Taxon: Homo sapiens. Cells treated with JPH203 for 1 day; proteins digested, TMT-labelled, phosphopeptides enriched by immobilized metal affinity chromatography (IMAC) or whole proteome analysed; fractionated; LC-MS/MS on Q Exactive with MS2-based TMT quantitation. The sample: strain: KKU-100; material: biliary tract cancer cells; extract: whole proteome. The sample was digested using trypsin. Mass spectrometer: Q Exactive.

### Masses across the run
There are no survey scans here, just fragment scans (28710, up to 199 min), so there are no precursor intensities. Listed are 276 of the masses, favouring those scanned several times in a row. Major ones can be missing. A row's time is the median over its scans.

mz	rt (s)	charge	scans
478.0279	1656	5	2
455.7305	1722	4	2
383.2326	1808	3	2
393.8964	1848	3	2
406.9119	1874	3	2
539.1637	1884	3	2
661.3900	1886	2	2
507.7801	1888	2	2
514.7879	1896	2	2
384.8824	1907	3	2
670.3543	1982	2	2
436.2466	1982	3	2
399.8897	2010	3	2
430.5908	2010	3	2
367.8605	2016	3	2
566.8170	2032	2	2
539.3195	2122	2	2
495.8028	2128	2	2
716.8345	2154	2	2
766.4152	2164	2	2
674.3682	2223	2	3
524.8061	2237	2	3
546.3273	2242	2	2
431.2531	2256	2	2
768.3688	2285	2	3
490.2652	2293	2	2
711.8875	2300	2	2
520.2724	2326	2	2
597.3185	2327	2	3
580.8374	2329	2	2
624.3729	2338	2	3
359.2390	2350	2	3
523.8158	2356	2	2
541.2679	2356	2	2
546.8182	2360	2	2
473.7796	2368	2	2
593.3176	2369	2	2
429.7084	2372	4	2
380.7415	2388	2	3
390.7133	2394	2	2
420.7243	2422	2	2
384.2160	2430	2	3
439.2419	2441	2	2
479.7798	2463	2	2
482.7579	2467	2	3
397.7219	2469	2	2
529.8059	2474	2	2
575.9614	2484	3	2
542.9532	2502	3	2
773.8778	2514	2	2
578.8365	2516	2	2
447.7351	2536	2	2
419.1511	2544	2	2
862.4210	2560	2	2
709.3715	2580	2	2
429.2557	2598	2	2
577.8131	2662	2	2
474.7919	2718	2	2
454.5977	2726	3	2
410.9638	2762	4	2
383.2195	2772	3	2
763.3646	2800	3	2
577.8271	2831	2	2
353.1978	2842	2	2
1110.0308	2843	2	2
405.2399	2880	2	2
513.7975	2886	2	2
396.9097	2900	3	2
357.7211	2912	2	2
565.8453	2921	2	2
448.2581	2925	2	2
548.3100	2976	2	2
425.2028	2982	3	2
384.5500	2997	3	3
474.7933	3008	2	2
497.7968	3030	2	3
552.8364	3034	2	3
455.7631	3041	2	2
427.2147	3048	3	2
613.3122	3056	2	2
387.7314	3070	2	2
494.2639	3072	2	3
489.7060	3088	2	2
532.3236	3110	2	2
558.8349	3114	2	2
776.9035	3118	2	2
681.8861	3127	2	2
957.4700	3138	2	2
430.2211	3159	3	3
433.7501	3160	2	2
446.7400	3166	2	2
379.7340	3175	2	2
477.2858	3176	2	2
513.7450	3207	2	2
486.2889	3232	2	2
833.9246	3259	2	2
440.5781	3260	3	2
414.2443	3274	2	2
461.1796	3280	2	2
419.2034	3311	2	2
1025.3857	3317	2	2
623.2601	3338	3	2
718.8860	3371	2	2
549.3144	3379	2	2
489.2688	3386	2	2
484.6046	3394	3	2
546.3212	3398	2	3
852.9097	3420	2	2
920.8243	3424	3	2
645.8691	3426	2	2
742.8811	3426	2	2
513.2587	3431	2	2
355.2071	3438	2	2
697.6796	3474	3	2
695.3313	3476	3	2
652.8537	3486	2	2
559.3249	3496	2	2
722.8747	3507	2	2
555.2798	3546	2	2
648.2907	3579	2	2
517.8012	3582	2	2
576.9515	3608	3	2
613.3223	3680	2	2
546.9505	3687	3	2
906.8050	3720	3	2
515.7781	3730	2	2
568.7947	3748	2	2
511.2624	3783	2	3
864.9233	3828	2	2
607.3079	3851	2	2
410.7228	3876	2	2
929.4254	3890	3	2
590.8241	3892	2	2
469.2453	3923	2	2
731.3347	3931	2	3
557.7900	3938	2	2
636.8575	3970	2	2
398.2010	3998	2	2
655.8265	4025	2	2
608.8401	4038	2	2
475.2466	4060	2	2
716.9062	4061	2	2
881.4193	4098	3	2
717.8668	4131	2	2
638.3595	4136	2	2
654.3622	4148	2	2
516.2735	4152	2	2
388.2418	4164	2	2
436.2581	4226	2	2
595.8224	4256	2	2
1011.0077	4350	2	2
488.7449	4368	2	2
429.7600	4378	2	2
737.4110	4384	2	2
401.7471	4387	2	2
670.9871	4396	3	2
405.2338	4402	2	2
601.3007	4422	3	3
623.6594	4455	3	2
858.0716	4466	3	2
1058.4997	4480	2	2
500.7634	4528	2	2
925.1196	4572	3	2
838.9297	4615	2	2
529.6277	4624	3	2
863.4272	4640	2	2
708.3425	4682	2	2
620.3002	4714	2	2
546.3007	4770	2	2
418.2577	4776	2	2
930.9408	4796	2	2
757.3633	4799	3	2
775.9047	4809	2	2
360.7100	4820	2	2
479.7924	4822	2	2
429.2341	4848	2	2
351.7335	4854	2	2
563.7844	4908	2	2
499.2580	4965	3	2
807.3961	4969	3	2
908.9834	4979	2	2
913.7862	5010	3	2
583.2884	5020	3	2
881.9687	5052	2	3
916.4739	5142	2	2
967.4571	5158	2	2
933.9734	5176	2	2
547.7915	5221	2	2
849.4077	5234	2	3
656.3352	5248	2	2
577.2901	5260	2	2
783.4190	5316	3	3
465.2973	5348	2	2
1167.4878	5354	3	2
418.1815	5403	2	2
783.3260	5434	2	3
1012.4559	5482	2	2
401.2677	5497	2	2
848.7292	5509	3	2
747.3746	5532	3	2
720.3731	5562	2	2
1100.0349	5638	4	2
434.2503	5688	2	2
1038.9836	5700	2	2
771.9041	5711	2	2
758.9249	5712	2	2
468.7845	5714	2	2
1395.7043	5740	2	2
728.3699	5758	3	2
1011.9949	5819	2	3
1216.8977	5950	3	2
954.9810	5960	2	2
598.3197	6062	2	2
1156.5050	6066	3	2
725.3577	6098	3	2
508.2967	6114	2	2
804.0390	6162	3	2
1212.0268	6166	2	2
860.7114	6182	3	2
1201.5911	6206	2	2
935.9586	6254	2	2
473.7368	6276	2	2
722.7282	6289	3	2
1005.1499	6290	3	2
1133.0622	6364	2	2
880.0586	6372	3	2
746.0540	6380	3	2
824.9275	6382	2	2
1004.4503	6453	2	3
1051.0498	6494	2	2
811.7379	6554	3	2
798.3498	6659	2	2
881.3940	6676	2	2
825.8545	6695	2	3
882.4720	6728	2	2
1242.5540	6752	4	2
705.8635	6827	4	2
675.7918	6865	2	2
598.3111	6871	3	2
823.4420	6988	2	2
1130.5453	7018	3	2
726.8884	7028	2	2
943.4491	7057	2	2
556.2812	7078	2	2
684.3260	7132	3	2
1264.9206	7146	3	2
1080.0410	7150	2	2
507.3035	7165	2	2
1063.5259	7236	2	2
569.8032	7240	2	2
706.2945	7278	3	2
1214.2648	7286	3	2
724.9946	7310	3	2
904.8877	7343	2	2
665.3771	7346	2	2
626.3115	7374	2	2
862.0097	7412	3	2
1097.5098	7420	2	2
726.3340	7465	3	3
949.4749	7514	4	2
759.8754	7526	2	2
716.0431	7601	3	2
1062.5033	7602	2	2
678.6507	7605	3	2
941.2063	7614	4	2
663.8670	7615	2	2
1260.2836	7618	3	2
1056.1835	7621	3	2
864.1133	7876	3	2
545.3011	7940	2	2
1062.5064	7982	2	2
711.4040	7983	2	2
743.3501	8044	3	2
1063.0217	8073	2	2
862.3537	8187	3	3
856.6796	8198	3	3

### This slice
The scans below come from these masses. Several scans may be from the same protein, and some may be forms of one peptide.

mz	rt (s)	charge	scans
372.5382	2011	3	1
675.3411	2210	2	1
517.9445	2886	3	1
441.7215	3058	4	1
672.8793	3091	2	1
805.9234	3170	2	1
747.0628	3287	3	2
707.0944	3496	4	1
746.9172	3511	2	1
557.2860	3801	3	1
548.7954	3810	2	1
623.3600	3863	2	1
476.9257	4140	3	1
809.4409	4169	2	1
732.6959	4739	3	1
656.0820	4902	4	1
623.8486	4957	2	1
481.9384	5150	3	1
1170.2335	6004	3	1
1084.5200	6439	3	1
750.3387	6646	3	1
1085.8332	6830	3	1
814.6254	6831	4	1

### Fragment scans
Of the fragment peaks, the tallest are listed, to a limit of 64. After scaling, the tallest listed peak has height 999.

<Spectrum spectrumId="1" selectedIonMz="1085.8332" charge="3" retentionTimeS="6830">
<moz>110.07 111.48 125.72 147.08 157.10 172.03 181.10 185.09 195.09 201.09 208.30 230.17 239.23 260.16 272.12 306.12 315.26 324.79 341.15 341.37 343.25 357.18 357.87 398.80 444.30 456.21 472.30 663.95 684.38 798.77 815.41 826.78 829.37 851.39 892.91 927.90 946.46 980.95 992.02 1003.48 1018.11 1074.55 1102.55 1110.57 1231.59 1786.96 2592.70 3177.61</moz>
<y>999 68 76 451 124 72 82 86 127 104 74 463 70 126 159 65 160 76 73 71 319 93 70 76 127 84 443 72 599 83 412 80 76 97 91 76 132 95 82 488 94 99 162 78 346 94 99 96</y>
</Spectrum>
Peak labels: 147.08 y1; 260.16 y2; 343.25 b1; 472.30 b2; 684.38 b4; 815.41 b5; 946.46 b6; 1003.48 b7; 1102.55 b8; 1231.59 b9; 851.39 b13^2; 980.95 b16^2; 892.91 b14-18^2; 315.26 a1; 444.30 a2; 1074.55 a8; 157.10 GV internal; 185.09 PS internal; 195.09 HG internal; 201.09 EA internal; 272.12 AEA internal; 456.21 PSAEA internal; 110.07 imm. H; 230.17 tag ion
Sequences that fit:
  (tmt)-IEPDMMGVEHGFETASHEGEAGPSAEALQ - 90%
Source protein: Nucleus accumbens-associated protein 1 (NACC1, Q96RE7)

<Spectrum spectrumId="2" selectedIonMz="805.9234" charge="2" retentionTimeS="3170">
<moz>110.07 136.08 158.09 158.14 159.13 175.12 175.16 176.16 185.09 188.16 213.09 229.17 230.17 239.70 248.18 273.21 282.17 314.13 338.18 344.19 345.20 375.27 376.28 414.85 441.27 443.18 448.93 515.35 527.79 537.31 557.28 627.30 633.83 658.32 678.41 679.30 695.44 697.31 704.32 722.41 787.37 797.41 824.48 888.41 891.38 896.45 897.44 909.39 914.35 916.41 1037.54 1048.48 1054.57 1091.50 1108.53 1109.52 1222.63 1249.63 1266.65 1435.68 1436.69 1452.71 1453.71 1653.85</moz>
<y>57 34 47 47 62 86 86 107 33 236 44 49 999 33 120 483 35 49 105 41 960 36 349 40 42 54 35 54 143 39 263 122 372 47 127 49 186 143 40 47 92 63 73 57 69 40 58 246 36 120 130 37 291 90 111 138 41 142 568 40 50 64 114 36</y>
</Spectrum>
Peak labels: 376.28 y1; 695.44 y3; 824.48 y4; 1054.57 y6; 527.79 y6^2; 1266.65 y8; 633.83 y8^2; 345.20 b1; 557.28 b3; 658.32 b4; 787.37 b5; 916.41 b6; 515.35 y2-17; 678.41 y3-17; 1037.54 y6-17; 1249.63 y8-17; 888.41 a6; 797.41 prec-17^2; 185.09 PD-28 internal; 213.09 PD internal; 314.13 PDT internal; 443.18 PDTE internal; 136.08 imm. Y; 230.17 tag ion
Sequences that fit:
  (tmt)-DPDTEEYRK(tmt) - 99%
Source protein: Nucleoprotein TPR (TPR, P12270)

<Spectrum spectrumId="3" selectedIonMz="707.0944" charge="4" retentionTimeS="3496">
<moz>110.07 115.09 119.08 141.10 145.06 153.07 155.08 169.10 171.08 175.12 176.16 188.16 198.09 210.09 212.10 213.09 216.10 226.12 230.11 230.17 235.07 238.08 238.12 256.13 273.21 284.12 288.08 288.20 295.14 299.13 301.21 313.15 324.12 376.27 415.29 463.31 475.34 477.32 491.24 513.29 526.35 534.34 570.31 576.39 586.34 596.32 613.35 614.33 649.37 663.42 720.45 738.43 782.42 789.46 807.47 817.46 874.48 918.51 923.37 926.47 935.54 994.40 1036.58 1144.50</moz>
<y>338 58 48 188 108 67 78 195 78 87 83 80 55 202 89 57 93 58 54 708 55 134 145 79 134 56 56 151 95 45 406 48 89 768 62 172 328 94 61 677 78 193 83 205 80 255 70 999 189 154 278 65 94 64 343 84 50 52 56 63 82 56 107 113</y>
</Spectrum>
Peak labels: 376.27 y1; 475.34 y2; 576.39 y3; 663.42 y4; 720.45 y5; 807.47 y6; 935.54 y7; 1036.58 y8; 301.21 b1; 513.29 b3; 614.33 b4; 782.42 b6; 926.47 b8; 789.46 y6-18; 918.51 y7-17; 596.32 b4-18; 273.21 a1; 586.34 a4; 141.10 PA-28 internal; 145.06 SG internal; 169.10 PA internal; 198.09 SQ-18 internal; 212.10 QT-18 internal; 213.09 PN(deam) internal; 216.10 SQ internal; 230.11 QT internal; 235.07 SM(ox) internal; 238.12 PAS-18 internal; 256.13 PAS internal; 313.15 PASG internal; 230.17 tag ion
Sequences that fit:
  (tmt)-APN(deam)TPASGANGDGSM(ox)SQTQSGSTVK(tmt) - 98%
Source protein: Protease 1 (P15636, Achromobacter lyticus), a common contaminant

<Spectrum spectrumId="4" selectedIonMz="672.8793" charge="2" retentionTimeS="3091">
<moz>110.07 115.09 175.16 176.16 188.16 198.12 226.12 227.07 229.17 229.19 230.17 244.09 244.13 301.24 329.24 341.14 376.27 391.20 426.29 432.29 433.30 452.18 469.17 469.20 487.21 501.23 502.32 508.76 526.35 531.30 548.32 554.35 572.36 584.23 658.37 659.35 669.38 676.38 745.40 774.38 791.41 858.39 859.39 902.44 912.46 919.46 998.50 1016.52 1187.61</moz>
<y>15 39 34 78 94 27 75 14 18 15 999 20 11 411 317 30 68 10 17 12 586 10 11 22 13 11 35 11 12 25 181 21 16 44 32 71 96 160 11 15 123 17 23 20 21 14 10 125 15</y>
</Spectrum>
Peak labels: 376.27 y1; 433.30 y2; 548.32 y3; 676.38 y4; 791.41 y5; 919.46 y6; 1016.52 y7; 508.76 y7^2; 329.24 b1; 426.29 b2; 554.35 b3; 669.38 b4; 912.46 b6; 531.30 y3-17; 658.37 y4-18; 659.35 y4-17; 774.38 y5-17; 902.44 y6-17; 301.24 a1; 526.35 a3; 198.12 PQ-28 internal; 226.12 PQ internal; 244.09 QN(deam) internal; 341.14 PQN(deam) internal; 469.20 PQN(deam)Q internal; 584.23 PQN(deam)QN(deam) internal; 230.17 tag ion
Sequences that fit:
  (tmt)-VPQN(deam)QN(deam)GK(tmt) - 99%
Source protein: Nucleolin (NCL, P19338)

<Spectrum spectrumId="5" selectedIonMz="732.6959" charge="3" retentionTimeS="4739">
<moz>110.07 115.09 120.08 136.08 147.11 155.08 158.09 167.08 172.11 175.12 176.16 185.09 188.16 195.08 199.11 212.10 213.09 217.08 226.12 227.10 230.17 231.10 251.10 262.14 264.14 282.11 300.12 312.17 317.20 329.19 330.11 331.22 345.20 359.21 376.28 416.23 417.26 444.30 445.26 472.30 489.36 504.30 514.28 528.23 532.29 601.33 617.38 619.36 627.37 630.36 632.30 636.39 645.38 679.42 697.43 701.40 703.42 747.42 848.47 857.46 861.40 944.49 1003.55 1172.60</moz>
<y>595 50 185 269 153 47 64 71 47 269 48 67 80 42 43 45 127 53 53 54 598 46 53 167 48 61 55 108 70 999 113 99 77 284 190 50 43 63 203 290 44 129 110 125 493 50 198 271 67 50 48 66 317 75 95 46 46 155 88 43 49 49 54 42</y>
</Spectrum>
Peak labels: 175.12 y1; 329.19 y3; 632.30 y6; 861.40 y8; 317.20 b1; 445.26 b2; 532.29 b3; 645.38 b4; 857.46 b6; 944.49 b7; 1172.60 b9; 158.09 y1-17; 312.17 y3-17; 514.28 b3-18; 627.37 b4-18; 417.26 a2; 504.30 a3; 617.38 a4; 282.11 PN(deam)S-18 internal; 300.12 PN(deam)S internal; 528.23 PN(deam)SLD internal; 136.08 imm. Y; 230.17 tag ion
Sequences that fit:
  (tmt)-SQSLPN(deam)SLDYTQTSDPGR - 90%
Source protein: Regulator of microtubule dynamics protein 3 (RMDN3, Q96TC7)

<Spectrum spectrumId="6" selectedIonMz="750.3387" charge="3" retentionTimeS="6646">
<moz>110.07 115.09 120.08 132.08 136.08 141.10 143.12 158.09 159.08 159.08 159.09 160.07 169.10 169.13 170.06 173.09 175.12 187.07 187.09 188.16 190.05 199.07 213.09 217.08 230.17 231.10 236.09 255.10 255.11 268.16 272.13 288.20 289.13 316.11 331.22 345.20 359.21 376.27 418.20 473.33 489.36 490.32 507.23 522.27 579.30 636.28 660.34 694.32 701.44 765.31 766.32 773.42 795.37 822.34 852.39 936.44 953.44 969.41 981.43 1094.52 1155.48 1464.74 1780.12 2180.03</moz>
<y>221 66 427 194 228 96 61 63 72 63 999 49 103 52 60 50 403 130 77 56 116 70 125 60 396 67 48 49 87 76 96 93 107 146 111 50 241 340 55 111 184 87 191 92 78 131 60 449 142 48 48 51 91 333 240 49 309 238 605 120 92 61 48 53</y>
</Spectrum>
Peak labels: 175.12 y1; 507.23 y4; 636.28 y5; 765.31 y6; 822.34 y7; 969.41 y8; 1155.48 y9; 359.21 b1; 522.27 b2; 579.30 b3; 694.32 b4; 795.37 b5; 852.39 b6; 981.43 b7; 1094.52 b8; 158.09 y1-17; 272.13 y2-17; 331.22 a1; 953.44 a7; 159.08 TG internal; 187.07 GE internal; 199.07 DT-18 internal; 217.08 DT internal; 316.11 GEE internal; 120.08 imm. F; 136.08 imm. Y; 159.09 imm. W; 230.17 tag ion
Sequences that fit:
  (tmt)-EYGDTGEIWFGEESMNR - 99%
Source protein: EEF1A lysine methyltransferase 2 (EEF1AKMT2, Q5JPI9)

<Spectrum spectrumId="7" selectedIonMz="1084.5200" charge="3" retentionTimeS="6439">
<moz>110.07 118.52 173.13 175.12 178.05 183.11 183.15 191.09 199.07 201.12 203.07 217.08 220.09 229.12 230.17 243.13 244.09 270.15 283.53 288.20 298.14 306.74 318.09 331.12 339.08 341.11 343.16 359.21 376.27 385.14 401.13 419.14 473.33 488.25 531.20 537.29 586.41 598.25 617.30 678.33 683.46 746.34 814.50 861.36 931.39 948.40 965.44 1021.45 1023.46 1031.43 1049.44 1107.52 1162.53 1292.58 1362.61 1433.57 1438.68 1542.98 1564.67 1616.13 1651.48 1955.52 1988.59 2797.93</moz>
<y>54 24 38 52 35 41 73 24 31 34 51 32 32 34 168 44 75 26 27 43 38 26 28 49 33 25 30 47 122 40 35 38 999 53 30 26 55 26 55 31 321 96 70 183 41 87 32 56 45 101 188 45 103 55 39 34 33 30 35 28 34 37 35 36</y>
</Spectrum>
Peak labels: 376.27 y1; 473.33 y2; 586.41 y3; 683.46 y4; 814.50 y5; 359.21 b1; 488.25 b2; 617.30 b3; 746.34 b4; 861.36 b5; 948.40 b6; 1049.44 b7; 1162.53 b8; 1362.61 b10; 1564.67 b12; 1031.43 b7-18; 1021.45 a7; 173.13 TV-28 internal; 183.11 TV-18 internal; 199.07 DT-18 internal; 201.12 TV internal; 203.07 DS internal; 217.08 DT internal; 229.12 VE internal; 243.13 IE internal; 244.09 DQ internal; 318.09 SDD internal; 331.12 SDQ internal; 343.16 DQV internal; 419.14 SDDT internal; 230.17 tag ion
Sequences that fit:
  (tmt)-EEEEDSTIEASDQVSDDTVEMPLPK(tmt) - 99%
Source protein: Nucleoprotein TPR (TPR, P12270)

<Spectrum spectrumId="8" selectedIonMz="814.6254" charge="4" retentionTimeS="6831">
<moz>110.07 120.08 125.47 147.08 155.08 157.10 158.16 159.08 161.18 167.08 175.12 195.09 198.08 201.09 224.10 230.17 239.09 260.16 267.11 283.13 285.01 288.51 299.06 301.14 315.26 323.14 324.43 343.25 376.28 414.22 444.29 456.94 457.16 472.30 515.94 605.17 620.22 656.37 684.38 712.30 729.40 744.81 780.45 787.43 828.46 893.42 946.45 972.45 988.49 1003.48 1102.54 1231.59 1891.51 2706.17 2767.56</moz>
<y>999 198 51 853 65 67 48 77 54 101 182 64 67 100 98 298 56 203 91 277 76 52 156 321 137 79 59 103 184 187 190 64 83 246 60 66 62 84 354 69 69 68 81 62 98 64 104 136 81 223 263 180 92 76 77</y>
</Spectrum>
The same neutral mass as scan 1, at another charge and at about the same time. Shared peaks include that scan's b2, b4, b6, b7, b8, b9, y1 and y2.
Peak labels: 147.08 y1; 260.16 y2; 972.45 y10; 343.25 b1; 472.30 b2; 684.38 b4; 946.45 b6; 1003.48 b7; 1102.54 b8; 1231.59 b9; 315.26 a1; 155.08 GP internal; 157.10 GV internal; 159.08 AS internal; 195.09 HG internal; 201.09 EA internal; 267.11 EH internal; 110.07 imm. H; 120.08 imm. F; 230.17 tag ion
Sequences that fit:
  (tmt)-IEPDMMGVEHGFETASHEGEAGPSAEALQ - 90%
Source protein: Nucleus accumbens-associated protein 1 (NACC1, Q96RE7)

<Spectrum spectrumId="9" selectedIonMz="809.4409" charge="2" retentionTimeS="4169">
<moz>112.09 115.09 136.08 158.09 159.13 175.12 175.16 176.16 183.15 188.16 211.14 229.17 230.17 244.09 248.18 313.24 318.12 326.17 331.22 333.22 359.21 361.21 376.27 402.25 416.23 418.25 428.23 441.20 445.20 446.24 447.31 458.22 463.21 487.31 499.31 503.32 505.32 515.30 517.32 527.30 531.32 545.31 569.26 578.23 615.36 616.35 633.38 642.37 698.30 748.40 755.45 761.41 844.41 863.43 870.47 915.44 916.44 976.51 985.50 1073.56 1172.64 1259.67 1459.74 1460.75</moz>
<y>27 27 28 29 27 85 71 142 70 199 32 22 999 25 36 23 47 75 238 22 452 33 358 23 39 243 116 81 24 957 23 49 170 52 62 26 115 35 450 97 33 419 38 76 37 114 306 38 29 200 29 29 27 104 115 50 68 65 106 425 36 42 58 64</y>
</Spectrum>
Peak labels: 376.27 y1; 505.32 y2; 633.38 y3; 748.40 y4; 863.43 y5; 976.51 y6; 1073.56 y7; 1172.64 y8; 1259.67 y9; 359.21 b1; 446.24 b2; 545.31 b3; 642.37 b4; 755.45 b5; 870.47 b6; 985.50 b7; 487.31 y2-18; 615.36 y3-18; 616.35 y3-17; 428.23 b2-18; 527.30 b3-18; 331.22 a1; 418.25 a2; 517.32 a3; 183.15 PL-28 internal; 211.14 PL internal; 244.09 DQ internal; 326.17 PLD internal; 441.20 PLDD internal; 569.26 PLDDQ internal; 698.30 PLDDQE internal; 230.17 tag ion
Sequences that fit:
  (tmt)-ESVPLDDQEK(tmt) - 99%
Source protein: GPI-anchor transamidase component PIGS (PIGS, Q96S52)

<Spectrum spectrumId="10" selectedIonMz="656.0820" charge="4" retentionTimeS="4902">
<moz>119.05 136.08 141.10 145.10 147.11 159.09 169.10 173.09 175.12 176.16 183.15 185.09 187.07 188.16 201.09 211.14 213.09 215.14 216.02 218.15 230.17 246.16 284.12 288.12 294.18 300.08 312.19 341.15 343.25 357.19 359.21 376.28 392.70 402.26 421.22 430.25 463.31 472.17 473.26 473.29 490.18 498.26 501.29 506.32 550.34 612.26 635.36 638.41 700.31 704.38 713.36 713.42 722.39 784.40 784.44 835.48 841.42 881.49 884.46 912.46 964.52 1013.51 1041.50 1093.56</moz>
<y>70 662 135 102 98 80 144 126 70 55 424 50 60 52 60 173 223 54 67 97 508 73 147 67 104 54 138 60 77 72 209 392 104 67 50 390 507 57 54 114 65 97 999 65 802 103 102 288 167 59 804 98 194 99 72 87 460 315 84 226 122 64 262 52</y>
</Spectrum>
Peak labels: 376.28 y1; 463.31 y2; 550.34 y3; 784.44 y5; 881.49 y6; 359.21 b1; 430.25 b2; 501.29 b3; 784.40 b6; 841.42 b7; 912.46 b8; 1041.50 b9; 402.26 a2; 473.29 a3; 884.46 a8; 1013.51 a9; 141.10 AP-28 internal; 145.10 TA-28 internal; 169.10 AP internal; 173.09 TA internal; 183.15 PI-28 internal; 185.09 PD-28 internal; 187.07 DA internal; 201.09 AE internal; 211.14 PI internal; 213.09 PD internal; 215.14 IT internal; 284.12 APD internal; 288.12 TAD internal; 294.18 PIT-18 internal; 312.19 PIT internal; 341.15 PDAG internal; 498.26 PITAD internal; 136.08 imm. Y; 230.17 tag ion
Sequences that fit:
  (tmt)-EAAPDAGAEPITADSDPAYSSK(tmt) - 99%
Source protein: Cell cycle and apoptosis regulator protein 2 (CCAR2, Q8N163)

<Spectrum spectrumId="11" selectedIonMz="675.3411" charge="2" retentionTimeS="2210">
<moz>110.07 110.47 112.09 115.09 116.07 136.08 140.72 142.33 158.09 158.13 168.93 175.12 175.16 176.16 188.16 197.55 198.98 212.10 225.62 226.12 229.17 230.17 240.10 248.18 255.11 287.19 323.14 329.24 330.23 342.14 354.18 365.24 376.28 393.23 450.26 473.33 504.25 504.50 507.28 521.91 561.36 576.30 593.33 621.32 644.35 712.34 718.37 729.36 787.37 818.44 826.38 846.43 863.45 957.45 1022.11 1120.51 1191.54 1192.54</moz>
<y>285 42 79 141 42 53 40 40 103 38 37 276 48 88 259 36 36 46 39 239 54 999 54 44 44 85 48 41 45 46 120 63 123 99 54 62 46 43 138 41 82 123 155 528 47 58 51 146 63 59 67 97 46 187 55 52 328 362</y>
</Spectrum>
Peak labels: 175.12 y1; 504.25 y4; 729.36 y6; 957.45 y9; 393.23 b1; 450.26 b2; 507.28 b3; 621.32 b4; 718.37 b5; 846.43 b6; 158.09 y1-17; 712.34 y6-17; 826.38 y7-17; 365.24 a1; 593.33 a4; 818.44 a6; 354.18 PQQ internal; 112.09 imm. R-17; 136.08 imm. Y; 230.17 tag ion
Sequences that fit:
  (tmt)-YGGNPQQSNR - 99%
Source protein: Ankyrin repeat domain-containing protein 11 (ANKRD11, Q6UB99)

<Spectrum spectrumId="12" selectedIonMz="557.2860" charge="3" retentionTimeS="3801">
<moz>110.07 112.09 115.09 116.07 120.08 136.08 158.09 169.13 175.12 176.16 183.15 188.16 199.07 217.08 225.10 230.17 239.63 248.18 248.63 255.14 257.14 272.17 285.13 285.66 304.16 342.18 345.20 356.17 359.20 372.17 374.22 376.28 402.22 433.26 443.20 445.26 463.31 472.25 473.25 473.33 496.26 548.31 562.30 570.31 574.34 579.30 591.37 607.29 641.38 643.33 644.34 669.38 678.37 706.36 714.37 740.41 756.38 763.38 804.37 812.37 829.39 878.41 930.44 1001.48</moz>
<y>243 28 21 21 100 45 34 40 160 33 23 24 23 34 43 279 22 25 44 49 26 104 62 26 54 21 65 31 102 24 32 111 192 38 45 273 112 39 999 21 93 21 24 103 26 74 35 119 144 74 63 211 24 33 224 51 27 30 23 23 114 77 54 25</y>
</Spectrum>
Peak labels: 175.12 y1; 272.17 y2; 359.20 y3; 496.26 y4; 248.63 y4^2; 643.33 y5; 714.37 y6; 829.39 y7; 930.44 y8; 1001.48 y9; 345.20 b1; 402.22 b2; 473.25 b3; 570.31 b4; 669.38 b5; 740.41 b6; 158.09 y1-17; 255.14 y2-17; 342.18 y3-17; 239.63 y4-18^2; 812.37 y7-17; 374.22 a2; 445.26 a3; 641.38 a5; 199.07 TN(deam)-18 internal; 217.08 TN(deam) internal; 225.10 HS internal; 257.14 FH-28 internal; 285.13 FH internal; 356.17 AFH internal; 372.17 FHS internal; 443.20 AFHS internal; 110.07 imm. H; 112.09 imm. R-17; 120.08 imm. F; 230.17 tag ion
Sequences that fit:
  (tmt)-DGAPVATN(deam)AFHSPR - 99%
Source protein: GPI-anchor transamidase component PIGS (PIGS, Q96S52)

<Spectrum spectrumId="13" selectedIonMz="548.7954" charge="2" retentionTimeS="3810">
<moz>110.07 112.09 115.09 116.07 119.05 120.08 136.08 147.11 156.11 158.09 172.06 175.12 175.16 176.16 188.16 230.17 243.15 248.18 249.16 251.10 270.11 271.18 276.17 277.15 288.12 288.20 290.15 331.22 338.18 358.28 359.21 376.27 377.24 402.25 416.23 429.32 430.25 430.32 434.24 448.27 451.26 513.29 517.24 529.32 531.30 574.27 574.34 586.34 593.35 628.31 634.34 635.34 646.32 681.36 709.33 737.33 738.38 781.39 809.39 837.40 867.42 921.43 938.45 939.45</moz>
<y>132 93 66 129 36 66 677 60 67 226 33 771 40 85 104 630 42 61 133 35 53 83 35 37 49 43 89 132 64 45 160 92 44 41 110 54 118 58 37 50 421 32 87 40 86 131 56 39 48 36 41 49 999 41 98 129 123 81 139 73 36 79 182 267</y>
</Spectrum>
Peak labels: 175.12 y1; 288.20 y2; 451.26 y3; 738.38 y6; 359.21 b1; 430.25 b2; 531.30 b3; 646.32 b4; 809.39 b5; 158.09 y1-17; 271.18 y2-17; 434.24 y3-17; 513.29 b3-18; 628.31 b4-18; 331.22 a1; 402.25 a2; 781.39 a5; 249.16 YL-28 internal; 270.11 ATD-18 internal; 277.15 YL internal; 288.12 ATD internal; 112.09 imm. R-17; 136.08 imm. Y; 230.17 tag ion
Sequences that fit:
  (tmt)-EATDYLR - 99%
Source protein: Dystonin (DST, Q03001)

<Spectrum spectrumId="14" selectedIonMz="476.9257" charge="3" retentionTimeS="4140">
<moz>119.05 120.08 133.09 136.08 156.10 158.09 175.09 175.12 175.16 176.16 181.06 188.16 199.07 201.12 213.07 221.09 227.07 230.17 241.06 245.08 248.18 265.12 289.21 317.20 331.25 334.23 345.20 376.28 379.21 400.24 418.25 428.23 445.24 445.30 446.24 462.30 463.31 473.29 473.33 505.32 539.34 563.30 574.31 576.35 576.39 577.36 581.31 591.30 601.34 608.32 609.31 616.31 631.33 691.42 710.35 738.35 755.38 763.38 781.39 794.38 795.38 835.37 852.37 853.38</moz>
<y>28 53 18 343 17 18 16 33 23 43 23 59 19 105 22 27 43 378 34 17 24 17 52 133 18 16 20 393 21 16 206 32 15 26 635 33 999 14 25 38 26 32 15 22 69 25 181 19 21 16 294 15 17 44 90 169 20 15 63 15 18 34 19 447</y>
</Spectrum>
Peak labels: 376.28 y1; 463.31 y2; 576.39 y3; 691.42 y4; 345.20 b1; 609.31 b3; 738.35 b4; 853.38 b5; 445.30 y2-18; 591.30 b3-18; 835.37 b5-18; 317.20 a1; 581.31 a3; 710.35 a4; 201.12 LS internal; 227.07 ED-18 internal; 245.08 ED internal; 265.12 YT internal; 136.08 imm. Y; 230.17 tag ion
Sequences that fit:
  (tmt)-N(deam)YTEDLSK(tmt) - 65%
  (tmt)-N(deam)TYEDLSK(tmt) - 30%
Source protein: BLOC-2 complex member HPS3 (HPS3, Q969F9), if the peptide is right

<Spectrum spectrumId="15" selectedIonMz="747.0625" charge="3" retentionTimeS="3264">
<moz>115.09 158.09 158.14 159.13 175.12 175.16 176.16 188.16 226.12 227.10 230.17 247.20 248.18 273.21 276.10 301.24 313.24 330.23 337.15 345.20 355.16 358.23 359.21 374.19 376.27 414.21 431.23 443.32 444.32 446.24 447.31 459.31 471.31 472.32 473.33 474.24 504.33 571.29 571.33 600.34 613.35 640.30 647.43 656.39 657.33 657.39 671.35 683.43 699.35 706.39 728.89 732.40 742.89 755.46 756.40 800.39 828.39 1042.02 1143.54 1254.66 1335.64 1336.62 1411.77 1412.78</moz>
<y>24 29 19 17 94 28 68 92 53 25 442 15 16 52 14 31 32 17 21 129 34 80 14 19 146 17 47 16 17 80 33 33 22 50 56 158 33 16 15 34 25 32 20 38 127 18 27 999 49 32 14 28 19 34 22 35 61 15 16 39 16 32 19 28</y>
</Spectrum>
Peak labels: 175.12 y1; 431.23 y3; 657.33 y5; 756.40 y6; 1411.77 y10; 706.39 y10^2; 345.20 b1; 474.24 b2; 571.29 b3; 699.35 b4; 828.39 b5; 158.09 y1-17; 414.21 y3-17; 640.30 y5-17; 446.24 a2; 671.35 a4; 800.39 a5; 337.15 EPQ-18 internal; 355.16 EPQ internal; 656.39 PSNK(tmt) internal; 683.43 K(tmt)VPE internal; 755.46 PSNK(tmt)V internal; 230.17 tag ion; 1412.78 y10 isotope
Sequences that fit:
  (tmt)-DEPQEPSNK(tmt)VPEQQR - 99%
Source protein: Nucleoprotein TPR (TPR, P12270)

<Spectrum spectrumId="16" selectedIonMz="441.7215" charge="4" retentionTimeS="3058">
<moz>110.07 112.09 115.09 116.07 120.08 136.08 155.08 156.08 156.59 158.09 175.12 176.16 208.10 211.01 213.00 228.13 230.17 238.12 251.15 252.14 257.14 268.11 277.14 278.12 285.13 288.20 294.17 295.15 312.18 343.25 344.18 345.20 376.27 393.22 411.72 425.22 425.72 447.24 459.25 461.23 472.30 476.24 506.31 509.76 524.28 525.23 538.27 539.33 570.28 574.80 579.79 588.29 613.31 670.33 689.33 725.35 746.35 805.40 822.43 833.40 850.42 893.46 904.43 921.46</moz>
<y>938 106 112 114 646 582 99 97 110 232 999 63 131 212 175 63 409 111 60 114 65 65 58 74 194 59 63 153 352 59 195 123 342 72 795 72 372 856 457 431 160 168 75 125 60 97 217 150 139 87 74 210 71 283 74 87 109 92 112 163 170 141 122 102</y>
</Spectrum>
Peak labels: 175.12 y1; 312.18 y2; 156.59 y2^2; 459.25 y3; 588.29 y4; 689.33 y5; 746.35 y6; 345.20 b1; 251.15 b2^2; 344.18 b4^2; 850.42 b5; 425.72 b5^2; 921.46 b6; 461.23 b6^2; 509.76 b7^2; 538.27 b8^2; 158.09 y1-17; 294.17 y2-18; 295.15 y2-17; 570.28 y4-18; 613.31 b3-17; 670.33 b4-17; 833.40 b5-17; 904.43 b6-17; 579.79 b9-18^2; 822.43 a5; 893.46 a6; 155.08 PG internal; 257.14 FH-28 internal; 285.13 FH internal; 110.07 imm. H; 112.09 imm. R-17; 120.08 imm. F; 136.08 imm. Y; 230.17 tag ion
Sequences that fit:
  (tmt)-DREGYAPGTEFHR - 99%
Source protein: Caspase-2 (CASP2, P42575)

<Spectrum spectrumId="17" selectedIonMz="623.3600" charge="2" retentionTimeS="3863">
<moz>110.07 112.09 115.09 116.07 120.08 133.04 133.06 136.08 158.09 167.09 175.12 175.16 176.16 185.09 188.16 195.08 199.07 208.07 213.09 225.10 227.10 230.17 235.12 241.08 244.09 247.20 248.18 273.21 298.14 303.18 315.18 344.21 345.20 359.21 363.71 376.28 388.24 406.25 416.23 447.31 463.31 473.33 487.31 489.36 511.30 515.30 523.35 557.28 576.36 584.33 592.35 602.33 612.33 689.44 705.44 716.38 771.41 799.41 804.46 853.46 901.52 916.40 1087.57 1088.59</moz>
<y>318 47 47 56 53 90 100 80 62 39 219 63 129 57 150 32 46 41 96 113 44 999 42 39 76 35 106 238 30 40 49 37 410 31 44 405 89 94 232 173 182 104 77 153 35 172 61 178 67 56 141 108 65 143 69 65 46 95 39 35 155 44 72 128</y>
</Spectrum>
Peak labels: 376.28 y1; 447.31 y2; 576.36 y3; 689.44 y4; 804.46 y5; 901.52 y6; 345.20 b1; 557.28 b3; 799.41 b5; 771.41 a5; 230.17 tag ion
Sequences that fit:
  (tmt)-DPDLEAK(tmt) - 99%
Source protein: Probable ATP-dependent RNA helicase DDX49 (DDX49, Q9Y6V7)

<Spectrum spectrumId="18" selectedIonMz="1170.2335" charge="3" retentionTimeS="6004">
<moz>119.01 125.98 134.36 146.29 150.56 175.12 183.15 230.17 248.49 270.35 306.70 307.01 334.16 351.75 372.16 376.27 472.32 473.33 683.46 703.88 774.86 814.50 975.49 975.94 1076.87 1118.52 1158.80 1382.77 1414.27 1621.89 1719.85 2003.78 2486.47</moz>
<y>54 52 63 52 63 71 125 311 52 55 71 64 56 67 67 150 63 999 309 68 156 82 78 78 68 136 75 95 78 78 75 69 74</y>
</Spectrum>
Against scan 7, the neutral mass is about 257.14 Da heavier. Recurring here: that scan's y1, y2, y4 and y5. Shifted by that mass: scan 7's b5 to 1118.52 (b7 here).
Peak labels: 376.27 y1; 473.33 y2; 683.46 y4; 814.50 y5; 1118.52 b7; 774.86 b11^2; 230.17 tag ion
Sequences that fit:
  (tmt)-TREEEEDSTIEASDQVSDDTVEMPLPK(tmt) - 60%
  something unlisted - 40%
Source protein: Nucleoprotein TPR (TPR, P12270), if the peptide is right

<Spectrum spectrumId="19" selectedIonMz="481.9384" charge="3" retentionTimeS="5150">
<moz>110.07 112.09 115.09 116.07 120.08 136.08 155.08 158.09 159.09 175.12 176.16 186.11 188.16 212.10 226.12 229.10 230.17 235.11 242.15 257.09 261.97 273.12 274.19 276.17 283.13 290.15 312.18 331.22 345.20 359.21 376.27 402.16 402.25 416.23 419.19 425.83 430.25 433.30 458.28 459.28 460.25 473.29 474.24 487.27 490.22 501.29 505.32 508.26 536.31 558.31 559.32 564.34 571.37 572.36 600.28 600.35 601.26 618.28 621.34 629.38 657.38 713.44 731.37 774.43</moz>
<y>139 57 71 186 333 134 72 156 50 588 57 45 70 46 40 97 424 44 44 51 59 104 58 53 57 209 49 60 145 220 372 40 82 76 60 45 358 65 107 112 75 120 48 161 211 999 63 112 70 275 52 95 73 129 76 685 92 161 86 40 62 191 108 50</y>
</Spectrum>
Peak labels: 175.12 y1; 290.15 y2; 419.19 y3; 490.22 y4; 618.28 y5; 731.37 y6; 359.21 b1; 430.25 b2; 501.29 b3; 600.35 b4; 713.44 b5; 158.09 y1-17; 273.12 y2-17; 402.16 y3-17; 600.28 y5-18; 601.26 y5-17; 331.22 a1; 402.25 a2; 473.29 a3; 572.36 a4; 242.15 LQ internal; 112.09 imm. R-17; 230.17 tag ion
Sequences that fit:
  (tmt)-EAAVLLQAEDR - 99%
Source protein: Malonyl-CoA decarboxylase, mitochondrial (MLYCD, O95822)

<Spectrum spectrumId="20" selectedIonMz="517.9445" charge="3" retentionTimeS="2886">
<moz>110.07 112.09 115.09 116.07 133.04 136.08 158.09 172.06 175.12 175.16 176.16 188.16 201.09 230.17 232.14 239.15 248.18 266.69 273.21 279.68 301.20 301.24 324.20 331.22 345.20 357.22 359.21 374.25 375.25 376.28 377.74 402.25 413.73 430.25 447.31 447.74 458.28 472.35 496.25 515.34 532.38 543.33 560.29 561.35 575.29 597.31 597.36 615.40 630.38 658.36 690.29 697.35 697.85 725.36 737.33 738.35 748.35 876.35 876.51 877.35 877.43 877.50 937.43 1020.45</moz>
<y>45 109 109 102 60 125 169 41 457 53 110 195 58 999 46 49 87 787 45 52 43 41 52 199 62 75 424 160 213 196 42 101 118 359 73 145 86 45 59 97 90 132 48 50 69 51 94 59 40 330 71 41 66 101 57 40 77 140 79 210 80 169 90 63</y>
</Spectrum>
Peak labels: 175.12 y1; 532.38 y2; 266.69 y2^2; 324.20 y3^2; 447.74 y5^2; 597.31 y8^2; 359.21 b1; 430.25 b2; 543.33 b3; 658.36 b4; 1020.45 b7; 158.09 y1-17; 630.38 y3-17; 331.22 a1; 402.25 a2; 112.09 imm. R-17; 133.04 imm. C(cam); 230.17 tag ion
Sequences that fit:
  (tmt)-EALN(deam)SC(cam)N(deam)K(tmt)R - 99%
Source protein: Nucleolin (NCL, P19338)

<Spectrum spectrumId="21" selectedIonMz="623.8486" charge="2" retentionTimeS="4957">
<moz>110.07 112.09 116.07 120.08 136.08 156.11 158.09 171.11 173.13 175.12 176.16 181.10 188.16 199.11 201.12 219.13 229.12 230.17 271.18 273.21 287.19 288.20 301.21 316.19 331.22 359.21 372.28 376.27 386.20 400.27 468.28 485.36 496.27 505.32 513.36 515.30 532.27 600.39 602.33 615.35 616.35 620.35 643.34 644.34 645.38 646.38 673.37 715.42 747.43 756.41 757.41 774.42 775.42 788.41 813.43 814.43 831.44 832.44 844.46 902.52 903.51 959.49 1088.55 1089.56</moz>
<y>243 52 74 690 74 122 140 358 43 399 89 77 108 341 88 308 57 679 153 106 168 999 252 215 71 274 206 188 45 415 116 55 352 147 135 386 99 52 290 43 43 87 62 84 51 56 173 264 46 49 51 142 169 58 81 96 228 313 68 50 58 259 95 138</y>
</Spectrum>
Peak labels: 175.12 y1; 288.20 y2; 532.27 y4; 287.19 b1; 400.27 b2; 513.36 b3; 600.39 b4; 715.42 b5; 844.46 b6; 959.49 b7; 158.09 y1-17; 271.18 y2-17; 386.20 y3-17; 372.28 a2; 485.36 a3; 112.09 imm. R-17; 230.17 tag ion
Sequences that fit:
  (tmt)-GLLSDEDLR - 99%
Source protein: DnaJ homolog subfamily C member 30, mitochondrial (DNAJC30, Q96LL9)

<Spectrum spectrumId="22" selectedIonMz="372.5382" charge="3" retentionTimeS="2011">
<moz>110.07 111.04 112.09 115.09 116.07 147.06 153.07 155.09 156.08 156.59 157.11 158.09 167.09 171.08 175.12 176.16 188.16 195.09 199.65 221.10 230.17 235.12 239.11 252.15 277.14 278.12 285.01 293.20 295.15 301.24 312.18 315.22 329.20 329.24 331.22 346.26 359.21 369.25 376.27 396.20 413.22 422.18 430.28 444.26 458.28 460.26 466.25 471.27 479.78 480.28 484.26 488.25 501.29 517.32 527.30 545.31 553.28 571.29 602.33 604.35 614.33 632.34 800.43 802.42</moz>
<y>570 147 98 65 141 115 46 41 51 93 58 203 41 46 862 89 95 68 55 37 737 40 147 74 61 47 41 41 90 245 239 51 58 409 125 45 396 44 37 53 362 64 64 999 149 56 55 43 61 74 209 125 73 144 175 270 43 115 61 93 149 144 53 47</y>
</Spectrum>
Peak labels: 175.12 y1; 312.18 y2; 156.59 y2^2; 413.22 y3; 484.26 y4; 571.29 y5; 329.24 b1; 444.26 b2; 545.31 b3; 632.34 b4; 157.11 y1-18; 158.09 y1-17; 295.15 y2-17; 396.20 y3-17; 466.25 y4-18; 553.28 y5-18; 527.30 b3-18; 614.33 b4-18; 301.24 a1; 517.32 a3; 604.35 a4; 221.10 TH-18 internal; 239.11 TH internal; 110.07 imm. H; 112.09 imm. R-17; 230.17 tag ion
Sequences that fit:
  (tmt)-VDTSATHR - 99%
Source protein: Dystonin (DST, Q03001)

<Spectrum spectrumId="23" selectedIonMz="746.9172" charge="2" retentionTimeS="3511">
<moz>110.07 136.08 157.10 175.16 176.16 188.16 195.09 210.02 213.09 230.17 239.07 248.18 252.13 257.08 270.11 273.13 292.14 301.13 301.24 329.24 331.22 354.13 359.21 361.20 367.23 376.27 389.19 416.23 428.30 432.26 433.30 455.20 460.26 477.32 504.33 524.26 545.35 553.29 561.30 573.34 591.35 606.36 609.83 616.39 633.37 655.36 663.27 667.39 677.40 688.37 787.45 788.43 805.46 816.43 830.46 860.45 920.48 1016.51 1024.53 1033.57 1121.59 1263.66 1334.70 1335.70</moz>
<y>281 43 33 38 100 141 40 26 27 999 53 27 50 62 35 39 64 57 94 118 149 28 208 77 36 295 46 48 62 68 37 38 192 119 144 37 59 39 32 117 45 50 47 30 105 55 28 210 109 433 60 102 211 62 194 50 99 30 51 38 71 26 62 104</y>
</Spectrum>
Peak labels: 376.27 y1; 477.32 y2; 606.36 y3; 677.40 y4; 805.46 y5; 920.48 y6; 1033.57 y7; 359.21 b1; 460.26 b2; 573.34 b3; 688.37 b4; 816.43 b5; 1016.51 b7; 787.45 y5-18; 788.43 y5-17; 331.22 a1; 432.26 a2; 545.35 a3; 230.17 tag ion
Sequences that fit:
  (tmt)-ETLN(deam)QAETK(tmt) - 99%
Source protein: Nucleoprotein TPR (TPR, P12270)

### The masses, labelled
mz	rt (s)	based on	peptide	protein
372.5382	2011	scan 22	(tmt)-VDTSATHR	DST
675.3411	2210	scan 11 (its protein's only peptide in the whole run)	(tmt)-YGGNPQQSNR	ANKRD11 (rests on one peptide)
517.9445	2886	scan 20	(tmt)-EALN(deam)SC(cam)N(deam)K(tmt)R	NCL
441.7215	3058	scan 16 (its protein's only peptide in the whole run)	(tmt)-DREGYAPGTEFHR	CASP2 (rests on one peptide)
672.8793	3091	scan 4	(tmt)-VPQN(deam)QN(deam)GK(tmt)	NCL
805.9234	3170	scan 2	(tmt)-DPDTEEYRK(tmt)	TPR
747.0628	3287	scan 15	(tmt)-DEPQEPSNK(tmt)VPEQQR	TPR
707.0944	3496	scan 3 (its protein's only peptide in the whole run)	(tmt)-APN(deam)TPASGANGDGSM(ox)SQTQSGSTVK(tmt)	Protease 1 (P15636) of Achromobacter lyticus, a contaminant (rests on one peptide)
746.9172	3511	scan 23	(tmt)-ETLN(deam)QAETK(tmt)	TPR
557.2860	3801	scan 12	(tmt)-DGAPVATN(deam)AFHSPR	PIGS
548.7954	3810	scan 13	(tmt)-EATDYLR	DST
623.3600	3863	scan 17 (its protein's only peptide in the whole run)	(tmt)-DPDLEAK(tmt)	DDX49 (rests on one peptide)
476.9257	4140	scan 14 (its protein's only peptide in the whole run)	(tmt)-N(deam)YTEDLSK(tmt) (uncertain)	HPS3, if the peptide is right (rests on one peptide)
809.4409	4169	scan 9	(tmt)-ESVPLDDQEK(tmt)	PIGS
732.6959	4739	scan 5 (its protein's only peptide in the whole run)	(tmt)-SQSLPN(deam)SLDYTQTSDPGR	RMDN3 (rests on one peptide)
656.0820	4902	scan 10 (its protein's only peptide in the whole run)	(tmt)-EAAPDAGAEPITADSDPAYSSK(tmt)	CCAR2 (rests on one peptide)
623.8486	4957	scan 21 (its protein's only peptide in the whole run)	(tmt)-GLLSDEDLR	DNAJC30 (rests on one peptide)
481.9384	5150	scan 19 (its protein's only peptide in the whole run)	(tmt)-EAAVLLQAEDR	MLYCD (rests on one peptide)
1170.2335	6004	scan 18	(tmt)-TREEEEDSTIEASDQVSDDTVEMPLPK(tmt) (uncertain)	TPR, if the peptide is right
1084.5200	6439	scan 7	(tmt)-EEEEDSTIEASDQVSDDTVEMPLPK(tmt)	TPR
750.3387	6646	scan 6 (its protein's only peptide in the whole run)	(tmt)-EYGDTGEIWFGEESMNR	EEF1AKMT2 (rests on one peptide)
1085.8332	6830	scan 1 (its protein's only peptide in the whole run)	(tmt)-IEPDMMGVEHGFETASHEGEAGPSAEALQ	NACC1 (rests on one peptide)
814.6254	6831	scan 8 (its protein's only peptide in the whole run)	(tmt)-IEPDMMGVEHGFETASHEGEAGPSAEALQ	NACC1 (rests on one peptide)

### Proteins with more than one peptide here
- Scans 2, 7, 15 and 23: 4 peptides of Nucleoprotein TPR (TPR, P12270). These scans cover residues 1348-1356, 1481-1489, 1629-1643 and 1833-1857 of its 2363 residues. Scan 18 may belong here too.
- Scans 4 and 20: 2 peptides of Nucleolin (NCL, P19338). These scans cover residues 514-521 and 538-546 of its 710 residues.
- Scans 9 and 12: 2 peptides of GPI-anchor transamidase component PIGS (PIGS, Q96S52). These scans cover residues 72-81 and 342-355 of its 555 residues.
- Scans 13 and 22: 2 peptides of Dystonin (DST, Q03001). These scans cover residues 816-822 and 4005-4012 of its 7570 residues.